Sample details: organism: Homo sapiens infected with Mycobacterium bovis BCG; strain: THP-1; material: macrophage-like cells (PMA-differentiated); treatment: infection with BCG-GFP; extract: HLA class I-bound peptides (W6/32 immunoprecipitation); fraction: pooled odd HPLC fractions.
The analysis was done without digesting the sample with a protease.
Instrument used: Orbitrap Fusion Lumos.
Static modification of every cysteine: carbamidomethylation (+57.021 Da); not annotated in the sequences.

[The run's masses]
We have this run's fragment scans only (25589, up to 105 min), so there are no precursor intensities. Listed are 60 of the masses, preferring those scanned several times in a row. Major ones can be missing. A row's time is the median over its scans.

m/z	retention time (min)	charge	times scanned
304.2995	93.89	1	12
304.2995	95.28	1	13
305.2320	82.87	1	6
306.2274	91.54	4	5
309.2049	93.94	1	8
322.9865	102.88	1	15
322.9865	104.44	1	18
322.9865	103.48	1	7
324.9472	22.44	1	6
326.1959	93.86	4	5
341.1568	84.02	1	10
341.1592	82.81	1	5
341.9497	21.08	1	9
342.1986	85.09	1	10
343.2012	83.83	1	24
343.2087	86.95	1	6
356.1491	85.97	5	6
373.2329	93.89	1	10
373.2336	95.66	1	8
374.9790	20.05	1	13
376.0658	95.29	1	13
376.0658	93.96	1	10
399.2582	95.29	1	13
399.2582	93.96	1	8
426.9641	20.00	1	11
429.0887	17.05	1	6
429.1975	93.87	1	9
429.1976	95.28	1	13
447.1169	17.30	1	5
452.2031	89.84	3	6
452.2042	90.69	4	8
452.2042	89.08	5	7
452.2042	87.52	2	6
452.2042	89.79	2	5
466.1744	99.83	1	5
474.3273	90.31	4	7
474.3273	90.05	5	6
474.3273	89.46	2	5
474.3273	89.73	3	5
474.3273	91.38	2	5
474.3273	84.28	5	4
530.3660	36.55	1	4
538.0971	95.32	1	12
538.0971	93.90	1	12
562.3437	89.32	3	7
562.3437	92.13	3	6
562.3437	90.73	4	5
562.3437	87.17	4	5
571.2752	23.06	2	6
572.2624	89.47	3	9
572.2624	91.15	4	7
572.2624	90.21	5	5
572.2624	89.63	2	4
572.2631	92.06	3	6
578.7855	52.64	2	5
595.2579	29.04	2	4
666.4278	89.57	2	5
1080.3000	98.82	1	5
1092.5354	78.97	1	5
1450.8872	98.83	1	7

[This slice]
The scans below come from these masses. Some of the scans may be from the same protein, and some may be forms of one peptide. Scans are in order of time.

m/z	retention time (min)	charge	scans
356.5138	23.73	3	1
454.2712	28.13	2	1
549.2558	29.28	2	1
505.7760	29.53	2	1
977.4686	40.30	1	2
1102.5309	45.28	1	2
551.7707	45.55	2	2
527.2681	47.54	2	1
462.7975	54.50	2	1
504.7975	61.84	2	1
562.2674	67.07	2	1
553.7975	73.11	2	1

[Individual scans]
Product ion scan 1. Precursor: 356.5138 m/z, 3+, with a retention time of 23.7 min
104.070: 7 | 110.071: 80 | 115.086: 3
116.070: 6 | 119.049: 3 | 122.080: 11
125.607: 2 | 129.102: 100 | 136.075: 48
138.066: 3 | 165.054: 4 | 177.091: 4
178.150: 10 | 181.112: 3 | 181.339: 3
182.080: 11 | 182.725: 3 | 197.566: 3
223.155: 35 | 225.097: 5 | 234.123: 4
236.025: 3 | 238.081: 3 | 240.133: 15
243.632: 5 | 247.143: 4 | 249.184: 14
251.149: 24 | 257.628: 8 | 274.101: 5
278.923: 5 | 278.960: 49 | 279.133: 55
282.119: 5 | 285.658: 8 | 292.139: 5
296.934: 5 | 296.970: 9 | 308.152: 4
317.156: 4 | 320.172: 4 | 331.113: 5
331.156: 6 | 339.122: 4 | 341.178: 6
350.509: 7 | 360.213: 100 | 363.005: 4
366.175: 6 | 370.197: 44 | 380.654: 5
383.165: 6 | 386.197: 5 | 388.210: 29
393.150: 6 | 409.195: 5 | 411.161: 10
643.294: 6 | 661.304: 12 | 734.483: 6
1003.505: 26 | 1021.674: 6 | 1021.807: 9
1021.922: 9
Shortlist:
* HIHSGEKPY [99%]
From: Zinc finger protein 341 (ZNF341, Q9BYN7, Homo sapiens)
Peaks accounted for: 360.213 -> a(3), 110.071 -> Imm-H, 279.133 -> y(2), 136.075 -> Imm-Y, 370.197 -> b(3)-H2O, 223.155 -> a(2), 388.210 -> b(3), 251.149 -> b(2), 661.304 -> b(6), 182.080 -> y(1), 411.161 -> int HSGE, 257.628 -> b(5)-H2O 2+, 350.509 -> p-H2O 3+, 643.294 -> b(6)-H2O, 331.156 -> b(6) 2+, 386.197 -> b(7)-H2O 2+, 225.097 -> int HS, 409.195 -> y(7) 2+, 282.119 -> int HSG, 274.101 -> int SGE

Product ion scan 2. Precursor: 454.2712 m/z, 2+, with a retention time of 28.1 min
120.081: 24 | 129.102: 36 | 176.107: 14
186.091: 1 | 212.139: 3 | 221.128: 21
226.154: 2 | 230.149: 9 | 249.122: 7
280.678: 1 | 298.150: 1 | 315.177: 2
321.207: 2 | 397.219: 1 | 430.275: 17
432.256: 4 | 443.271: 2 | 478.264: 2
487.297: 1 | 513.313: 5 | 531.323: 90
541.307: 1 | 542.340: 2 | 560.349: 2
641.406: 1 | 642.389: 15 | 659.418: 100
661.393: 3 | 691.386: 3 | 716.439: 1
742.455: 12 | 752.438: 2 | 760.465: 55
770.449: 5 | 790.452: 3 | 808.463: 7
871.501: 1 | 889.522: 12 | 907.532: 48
Shortlist:
* FTKTGRVV [99%]
From: Integrin alpha-5 (ITGA5, P08648, Homo sapiens)
Peaks accounted for: 659.418 -> y(6), 531.323 -> y(5), 760.465 -> y(7), 907.532 -> p, 120.081 -> Imm-F, 221.128 -> a(2), 430.275 -> y(4), 642.389 -> y(6)-NH3, 742.455 -> y(7)-H2O, 230.149 -> int TK, 249.122 -> b(2), 513.313 -> y(5)-H2O, 691.386 -> b(6), 790.452 -> b(7), 212.139 -> int TK-H2O, 478.264 -> b(4), 315.177 -> int TGR, 321.207 -> y(6)-H2O 2+, 443.271 -> int KTGR, 641.406 -> y(6)-H2O

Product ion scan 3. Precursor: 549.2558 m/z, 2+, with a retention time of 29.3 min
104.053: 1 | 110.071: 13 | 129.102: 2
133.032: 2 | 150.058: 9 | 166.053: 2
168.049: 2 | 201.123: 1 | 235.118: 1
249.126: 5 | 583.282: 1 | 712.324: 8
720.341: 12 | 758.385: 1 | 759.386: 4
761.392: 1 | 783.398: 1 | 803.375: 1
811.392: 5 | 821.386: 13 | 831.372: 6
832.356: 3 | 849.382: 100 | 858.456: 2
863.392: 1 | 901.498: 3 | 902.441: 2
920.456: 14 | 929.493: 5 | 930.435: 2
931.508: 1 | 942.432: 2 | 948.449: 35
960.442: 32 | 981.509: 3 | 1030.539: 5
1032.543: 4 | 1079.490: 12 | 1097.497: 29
Shortlist:
* HPREAEEVM [99%]
From: Ribonucleases P/MRP protein subunit POP1 (POP1, Q99575, Homo sapiens)
Peaks accounted for: 849.382 -> b(7), 948.449 -> b(8), 960.442 -> y(8), 1097.497 -> p, 920.456 -> a(8), 110.071 -> Imm-H, 821.386 -> a(7), 720.341 -> b(6), 150.058 -> y(1), 712.324 -> int PREAEE, 831.372 -> b(7)-H2O, 249.126 -> y(2), 832.356 -> b(7)-NH3, 930.435 -> b(8)-H2O, 942.432 -> y(8)-H2O, 235.118 -> b(2), 583.282 -> int PREAE, 104.053 -> Imm-M, 863.392 -> y(7)

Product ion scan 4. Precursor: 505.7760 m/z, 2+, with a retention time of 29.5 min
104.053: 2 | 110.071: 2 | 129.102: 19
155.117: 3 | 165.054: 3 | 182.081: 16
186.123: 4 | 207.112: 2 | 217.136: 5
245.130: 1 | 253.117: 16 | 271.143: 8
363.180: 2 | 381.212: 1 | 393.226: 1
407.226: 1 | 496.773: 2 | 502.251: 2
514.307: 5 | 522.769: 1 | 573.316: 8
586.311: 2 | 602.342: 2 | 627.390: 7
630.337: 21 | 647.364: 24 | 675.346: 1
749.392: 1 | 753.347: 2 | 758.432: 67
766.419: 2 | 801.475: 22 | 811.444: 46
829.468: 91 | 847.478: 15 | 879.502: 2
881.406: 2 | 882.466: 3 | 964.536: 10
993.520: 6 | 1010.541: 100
Shortlist:
* MLRATGKAY [99%]
From: Zyxin (ZYX, Q15942, Homo sapiens)
Peaks accounted for: 1010.541 -> p, 829.468 -> b(8), 758.432 -> b(7), 801.475 -> a(8), 630.337 -> b(6), 182.081 -> y(1), 253.117 -> y(2), 573.316 -> b(5), 217.136 -> a(2), 186.123 -> int GK, 496.773 -> p-H2O 2+, 104.053 -> Imm-M, 602.342 -> a(6), 879.502 -> y(8), 766.419 -> y(7), 749.392 -> y(7)-NH3, 245.130 -> b(2), 381.212 -> y(3)

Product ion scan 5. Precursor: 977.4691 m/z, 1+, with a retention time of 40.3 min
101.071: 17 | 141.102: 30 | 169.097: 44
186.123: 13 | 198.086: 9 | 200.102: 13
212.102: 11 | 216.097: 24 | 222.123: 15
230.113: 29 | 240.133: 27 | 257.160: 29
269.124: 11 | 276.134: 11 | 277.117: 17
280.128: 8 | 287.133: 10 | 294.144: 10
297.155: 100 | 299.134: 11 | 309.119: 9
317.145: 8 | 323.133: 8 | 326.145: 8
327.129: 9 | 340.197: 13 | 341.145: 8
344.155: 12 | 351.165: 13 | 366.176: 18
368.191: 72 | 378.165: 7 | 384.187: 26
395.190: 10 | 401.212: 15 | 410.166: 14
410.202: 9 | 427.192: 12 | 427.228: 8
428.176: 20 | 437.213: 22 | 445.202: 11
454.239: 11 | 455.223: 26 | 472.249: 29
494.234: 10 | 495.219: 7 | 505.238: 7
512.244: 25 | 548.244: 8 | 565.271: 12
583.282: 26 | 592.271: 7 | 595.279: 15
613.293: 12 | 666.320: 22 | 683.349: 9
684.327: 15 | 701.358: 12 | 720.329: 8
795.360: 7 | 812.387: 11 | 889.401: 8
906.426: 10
Shortlist:
* APAQSQTQF [99%]
From: Zyxin (ZYX, Q15942, Homo sapiens)
Peaks accounted for: 297.155 -> int PAQ, 368.191 -> b(4), 169.097 -> b(2), 141.102 -> a(2), 240.133 -> b(3), 384.187 -> int PAQS, 455.223 -> b(5), 583.282 -> b(6), 512.244 -> int PAQSQ, 437.213 -> b(5)-H2O, 666.320 -> b(7)-H2O, 101.071 -> Imm-Q, 684.327 -> b(7), 340.197 -> a(4), 351.165 -> b(4)-NH3, 565.271 -> b(6)-H2O, 344.155 -> int QSQ, 613.293 -> int PAQSQT, 276.134 -> y(2)-H2O, 269.124 -> int AQS-H2O, 299.134 -> int SQT-H2O, 445.202 -> int QSQT, 812.387 -> b(8), 395.190 -> y(3), 906.426 -> y(8), 287.133 -> int AQS, 294.144 -> y(2), 889.401 -> y(8)-NH3, 326.145 -> int QSQ-H2O, 317.145 -> int SQT, 427.228 -> a(5), 720.329 -> y(6)-H2O, 795.360 -> b(8)-NH3, 592.271 -> y(5)-H2O, 505.238 -> y(4)-H2O

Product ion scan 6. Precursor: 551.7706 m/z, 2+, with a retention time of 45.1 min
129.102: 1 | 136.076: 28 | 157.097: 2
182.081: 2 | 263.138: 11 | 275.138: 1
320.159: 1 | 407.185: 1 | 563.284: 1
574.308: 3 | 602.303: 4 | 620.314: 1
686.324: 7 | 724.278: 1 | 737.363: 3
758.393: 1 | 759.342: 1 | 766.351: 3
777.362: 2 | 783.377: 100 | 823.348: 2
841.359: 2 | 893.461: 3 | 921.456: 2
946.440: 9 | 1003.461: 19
Shortlist:
* VGYPGRQYY [99%]
From: Rhomboid-related protein 4 (RHBDD1, Q8TEB9, Homo sapiens)
Peaks accounted for: 783.377 -> y(6), 136.076 -> Imm-Y, 1003.461 -> y(8), 946.440 -> y(7), 686.324 -> y(5), 602.303 -> int PGRQY, 893.461 -> a(8), 766.351 -> y(6)-NH3, 921.456 -> b(8), 182.081 -> y(1), 157.097 -> b(2), 758.393 -> b(7), 320.159 -> b(3), 129.102 -> a(2)

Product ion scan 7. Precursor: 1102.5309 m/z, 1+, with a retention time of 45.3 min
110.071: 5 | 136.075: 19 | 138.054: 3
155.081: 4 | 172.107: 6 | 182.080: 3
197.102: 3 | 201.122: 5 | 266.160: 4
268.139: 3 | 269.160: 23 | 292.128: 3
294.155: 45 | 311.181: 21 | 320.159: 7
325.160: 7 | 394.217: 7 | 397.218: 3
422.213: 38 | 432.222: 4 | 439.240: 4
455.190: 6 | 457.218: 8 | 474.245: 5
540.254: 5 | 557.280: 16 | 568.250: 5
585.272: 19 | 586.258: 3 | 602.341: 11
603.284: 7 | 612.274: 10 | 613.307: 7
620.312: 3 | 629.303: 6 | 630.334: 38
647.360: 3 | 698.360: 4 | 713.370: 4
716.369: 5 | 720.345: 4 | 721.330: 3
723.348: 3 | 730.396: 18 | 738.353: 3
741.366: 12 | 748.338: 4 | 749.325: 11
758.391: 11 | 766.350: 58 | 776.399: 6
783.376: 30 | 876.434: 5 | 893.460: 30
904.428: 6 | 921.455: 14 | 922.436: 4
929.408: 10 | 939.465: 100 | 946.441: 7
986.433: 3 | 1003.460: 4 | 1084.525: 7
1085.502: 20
Same neutral mass as scan 6, at another charge and at about the same time. The peaks in common include scan 6's b(3), b(7), b(8), y(1), y(6), y(7) and y(8).
Shortlist:
* VGYPGRQYY [99%]
From: Rhomboid-related protein 4 (RHBDD1, Q8TEB9, Homo sapiens)
Peaks accounted for: 766.350 -> y(6)-NH3, 630.334 -> b(6), 783.376 -> y(6), 893.460 -> a(8), 311.181 -> int PGR, 1085.502 -> p-NH3, 136.075 -> Imm-Y, 730.396 -> a(7), 921.455 -> b(8), 741.366 -> b(7)-NH3, 758.391 -> b(7), 602.341 -> a(6), 612.274 -> y(4)-NH3, 929.408 -> y(7)-NH3, 613.307 -> b(6)-NH3, 946.441 -> y(7), 1084.525 -> p-H2O, 320.159 -> b(3), 455.190 -> y(3)-H2O, 629.303 -> y(4), 904.428 -> b(8)-NH3, 474.245 -> int YPGR, 1003.460 -> y(8), 439.240 -> int PGRQ, 182.080 -> y(1), 986.433 -> y(8)-NH3

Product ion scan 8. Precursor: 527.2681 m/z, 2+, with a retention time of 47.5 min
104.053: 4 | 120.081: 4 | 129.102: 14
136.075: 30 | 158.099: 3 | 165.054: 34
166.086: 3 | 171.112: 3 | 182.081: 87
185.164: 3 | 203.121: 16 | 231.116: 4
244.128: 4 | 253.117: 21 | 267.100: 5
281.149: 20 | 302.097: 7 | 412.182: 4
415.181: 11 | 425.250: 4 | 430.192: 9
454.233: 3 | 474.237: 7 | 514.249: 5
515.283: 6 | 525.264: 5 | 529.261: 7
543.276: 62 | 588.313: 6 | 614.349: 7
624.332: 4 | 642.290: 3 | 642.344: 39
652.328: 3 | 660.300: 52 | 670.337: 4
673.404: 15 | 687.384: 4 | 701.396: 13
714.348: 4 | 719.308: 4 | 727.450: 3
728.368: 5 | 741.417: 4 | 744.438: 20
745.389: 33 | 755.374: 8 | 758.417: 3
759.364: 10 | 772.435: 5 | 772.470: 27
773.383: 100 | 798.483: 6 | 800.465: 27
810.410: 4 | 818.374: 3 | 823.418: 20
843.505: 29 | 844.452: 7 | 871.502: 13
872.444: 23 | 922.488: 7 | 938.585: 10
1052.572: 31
Shortlist:
* MVKDGEIVY [99%]
From: E3 ubiquitin-protein ligase HERC2 (HERC2, O95714, Homo sapiens)
Peaks accounted for: 773.383 -> b(7), 182.081 -> y(1), 660.300 -> b(6), 745.389 -> a(7), 136.075 -> Imm-Y, 872.444 -> b(8), 823.418 -> y(7), 281.149 -> y(2), 203.121 -> a(2), 415.181 -> int DGEI, 430.192 -> int KDGE, 755.374 -> b(7)-H2O, 844.452 -> a(8), 302.097 -> int DGE, 922.488 -> y(8), 474.237 -> b(4), 244.128 -> int KD, 231.116 -> b(2), 104.053 -> Imm-M, 642.290 -> b(6)-H2O

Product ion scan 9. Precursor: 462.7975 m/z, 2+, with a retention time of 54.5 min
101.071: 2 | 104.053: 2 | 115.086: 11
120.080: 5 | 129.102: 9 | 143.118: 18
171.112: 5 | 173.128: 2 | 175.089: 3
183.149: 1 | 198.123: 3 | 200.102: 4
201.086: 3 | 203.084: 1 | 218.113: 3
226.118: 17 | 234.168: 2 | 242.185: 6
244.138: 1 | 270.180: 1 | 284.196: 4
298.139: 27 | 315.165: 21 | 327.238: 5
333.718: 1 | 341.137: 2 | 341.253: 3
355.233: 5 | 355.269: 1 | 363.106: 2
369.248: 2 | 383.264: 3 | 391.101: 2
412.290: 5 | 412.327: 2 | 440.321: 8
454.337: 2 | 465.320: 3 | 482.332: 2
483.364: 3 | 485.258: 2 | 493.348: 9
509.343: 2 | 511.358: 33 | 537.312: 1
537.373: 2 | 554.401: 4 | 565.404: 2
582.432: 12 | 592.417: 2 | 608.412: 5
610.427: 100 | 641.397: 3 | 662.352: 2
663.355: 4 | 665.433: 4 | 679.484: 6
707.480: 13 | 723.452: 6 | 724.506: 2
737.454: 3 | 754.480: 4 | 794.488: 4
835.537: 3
Shortlist:
* GLLKVVPQA [99%]
From: E3 ubiquitin-protein ligase HECTD3 (HECTD3, Q5T447, Homo sapiens)
Peaks accounted for: 610.427 -> b(6), 511.358 -> b(5), 298.139 -> y(3)-NH3, 315.165 -> y(3), 143.118 -> a(2), 226.118 -> int PQ, 707.480 -> b(7), 582.432 -> a(6), 493.348 -> b(5)-H2O, 440.321 -> int LKVV, 679.484 -> a(7), 242.185 -> int LK, 171.112 -> b(2), 412.290 -> b(4), 327.238 -> int KVV, 284.196 -> b(3), 754.480 -> y(7), 200.102 -> y(2)-H2O, 218.113 -> y(2), 201.086 -> y(2)-NH3, 483.364 -> a(5), 737.454 -> y(7)-NH3, 341.253 -> int LKV, 198.123 -> int PQ-CO, 641.397 -> y(6), 835.537 -> b(8), 101.071 -> Imm-Q, 592.417 -> b(6)-H2O, 454.337 -> int LLKV, 355.269 -> int LLK

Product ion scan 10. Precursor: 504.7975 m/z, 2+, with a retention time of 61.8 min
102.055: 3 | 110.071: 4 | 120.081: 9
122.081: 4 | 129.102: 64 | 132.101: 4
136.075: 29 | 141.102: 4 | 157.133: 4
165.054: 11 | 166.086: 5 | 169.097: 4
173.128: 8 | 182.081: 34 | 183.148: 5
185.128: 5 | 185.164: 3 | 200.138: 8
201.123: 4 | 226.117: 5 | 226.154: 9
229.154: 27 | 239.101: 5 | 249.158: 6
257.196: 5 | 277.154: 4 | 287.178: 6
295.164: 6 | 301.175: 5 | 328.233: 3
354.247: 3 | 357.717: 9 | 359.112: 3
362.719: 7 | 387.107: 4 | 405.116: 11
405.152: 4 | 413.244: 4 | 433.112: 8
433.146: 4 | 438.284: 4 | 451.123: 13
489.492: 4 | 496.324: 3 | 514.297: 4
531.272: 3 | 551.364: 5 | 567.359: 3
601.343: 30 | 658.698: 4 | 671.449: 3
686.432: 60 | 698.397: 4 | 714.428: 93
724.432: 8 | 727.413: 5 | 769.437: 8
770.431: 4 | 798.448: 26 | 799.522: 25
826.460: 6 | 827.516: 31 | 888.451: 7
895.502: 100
Shortlist:
* LPARIYIY [98%]
From: E3 ubiquitin-protein ligase HECTD3 (HECTD3, Q5T447, Homo sapiens)
Peaks accounted for: 895.502 -> y(7), 714.428 -> b(6), 686.432 -> a(6), 182.081 -> y(1), 827.516 -> b(7), 601.343 -> int PARIY, 136.075 -> Imm-Y, 798.448 -> y(6), 799.522 -> a(7), 357.717 -> b(6) 2+, 295.164 -> y(2), 551.364 -> b(5), 727.413 -> y(5), 183.148 -> a(2), 141.102 -> int PA-CO, 277.154 -> y(2)-H2O, 169.097 -> int PA, 438.284 -> b(4)

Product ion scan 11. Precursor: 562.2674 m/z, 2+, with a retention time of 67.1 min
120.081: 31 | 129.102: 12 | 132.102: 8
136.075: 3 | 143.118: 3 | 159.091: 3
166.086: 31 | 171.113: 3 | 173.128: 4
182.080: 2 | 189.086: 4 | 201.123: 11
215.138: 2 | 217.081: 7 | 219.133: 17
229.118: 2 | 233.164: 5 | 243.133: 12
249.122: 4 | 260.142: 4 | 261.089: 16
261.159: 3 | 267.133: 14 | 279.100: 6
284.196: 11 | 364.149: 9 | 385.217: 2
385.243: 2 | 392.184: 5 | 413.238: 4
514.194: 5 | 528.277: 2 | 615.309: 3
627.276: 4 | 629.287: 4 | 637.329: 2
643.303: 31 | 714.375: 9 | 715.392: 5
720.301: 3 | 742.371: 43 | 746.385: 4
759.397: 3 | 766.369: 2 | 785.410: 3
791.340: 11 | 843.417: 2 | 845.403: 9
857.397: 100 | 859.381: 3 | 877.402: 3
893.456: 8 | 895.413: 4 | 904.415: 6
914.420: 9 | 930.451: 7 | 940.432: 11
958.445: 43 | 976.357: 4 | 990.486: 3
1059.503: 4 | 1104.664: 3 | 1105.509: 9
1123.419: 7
Shortlist:
* DIREEVDTF [99%]
From: Cytochrome P450 4V2 (CYP4V2, Q6ZWL3, Homo sapiens)
Peaks accounted for: 857.397 -> b(7), 742.371 -> b(6), 958.445 -> b(8), 120.081 -> Imm-F, 166.086 -> y(1), 643.303 -> b(5), 267.133 -> y(2), 940.432 -> b(8)-H2O, 201.123 -> a(2), 364.149 -> y(3)-H2O, 714.375 -> a(6), 930.451 -> a(8), 217.081 -> int DT, 249.122 -> y(2)-H2O, 895.413 -> y(7), 189.086 -> int DT-CO, 990.486 -> y(8)-H2O, 877.402 -> y(7)-H2O, 615.309 -> a(5), 528.277 -> int IREE, 385.217 -> b(3), 229.118 -> b(2)

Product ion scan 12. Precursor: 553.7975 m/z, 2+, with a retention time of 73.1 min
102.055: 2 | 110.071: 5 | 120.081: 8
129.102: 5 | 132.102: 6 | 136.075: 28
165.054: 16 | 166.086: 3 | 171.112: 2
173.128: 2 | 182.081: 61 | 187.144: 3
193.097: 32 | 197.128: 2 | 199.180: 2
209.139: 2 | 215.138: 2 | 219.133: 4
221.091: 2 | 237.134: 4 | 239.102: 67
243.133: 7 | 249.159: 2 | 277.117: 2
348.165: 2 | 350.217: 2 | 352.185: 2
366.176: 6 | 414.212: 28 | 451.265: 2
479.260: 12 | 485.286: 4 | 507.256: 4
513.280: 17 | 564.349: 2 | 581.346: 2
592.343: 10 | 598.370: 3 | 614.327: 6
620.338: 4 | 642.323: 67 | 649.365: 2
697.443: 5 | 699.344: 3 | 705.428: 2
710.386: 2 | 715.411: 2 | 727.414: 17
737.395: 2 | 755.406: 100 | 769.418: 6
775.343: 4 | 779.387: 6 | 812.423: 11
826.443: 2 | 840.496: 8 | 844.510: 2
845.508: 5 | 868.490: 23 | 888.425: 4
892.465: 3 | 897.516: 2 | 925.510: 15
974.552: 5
Shortlist:
* YIHVELIGY [99%]
From: E3 ubiquitin-protein ligase HERC2 (HERC2, O95714, Homo sapiens)
Peaks accounted for: 755.406 -> b(6), 642.323 -> b(5), 239.102 -> y(2), 182.081 -> y(1), 136.075 -> Imm-Y, 414.212 -> b(3), 868.490 -> b(7), 513.280 -> b(4), 727.414 -> a(6), 925.510 -> b(8), 479.260 -> int IHVE, 812.423 -> y(7)-H2O, 840.496 -> a(7), 243.133 -> int EL, 614.327 -> a(5), 366.176 -> int HVE, 110.071 -> Imm-H, 237.134 -> int HV, 485.286 -> a(4), 737.395 -> b(6)-H2O, 897.516 -> a(8), 171.112 -> int IG, 215.138 -> int EL-CO, 352.185 -> y(3), 221.091 -> y(2)-H2O, 348.165 -> int HVE-H2O, 102.055 -> Imm-E, 209.139 -> int HV-CO, 249.159 -> a(2), 350.217 -> int IHV

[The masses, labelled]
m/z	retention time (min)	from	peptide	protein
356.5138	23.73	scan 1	HIHSGEKPY	ZNF341
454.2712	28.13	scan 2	FTKTGRVV	ITGA5
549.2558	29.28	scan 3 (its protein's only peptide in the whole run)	HPREAEEVM	POP1 (rests on one peptide)
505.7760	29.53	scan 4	MLRATGKAY	ZYX
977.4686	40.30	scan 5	APAQSQTQF	ZYX
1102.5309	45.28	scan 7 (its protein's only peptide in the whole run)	VGYPGRQYY	RHBDD1 (rests on one peptide)
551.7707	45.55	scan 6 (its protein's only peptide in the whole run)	VGYPGRQYY	RHBDD1 (rests on one peptide)
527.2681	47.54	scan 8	MVKDGEIVY	HERC2
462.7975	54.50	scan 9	GLLKVVPQA	HECTD3
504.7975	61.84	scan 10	LPARIYIY	HECTD3
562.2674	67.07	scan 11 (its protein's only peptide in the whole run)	DIREEVDTF	CYP4V2 (rests on one peptide)
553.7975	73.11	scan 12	YIHVELIGY	HERC2

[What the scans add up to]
- Scans 4 and 5: 2 peptides of Zyxin (ZYX, Q15942, Homo sapiens). These scans cover residues 214-222 and 455-463 of its 572 residues.
- Scans 8 and 12: 2 peptides of E3 ubiquitin-protein ligase HERC2 (HERC2, O95714, Homo sapiens). These scans cover residues 39-47 and 2622-2630 of its 4834 residues.
- Scans 9 and 10: 2 peptides of E3 ubiquitin-protein ligase HECTD3 (HECTD3, Q5T447, Homo sapiens). These scans cover residues 721-729 and 798-805 of its 861 residues.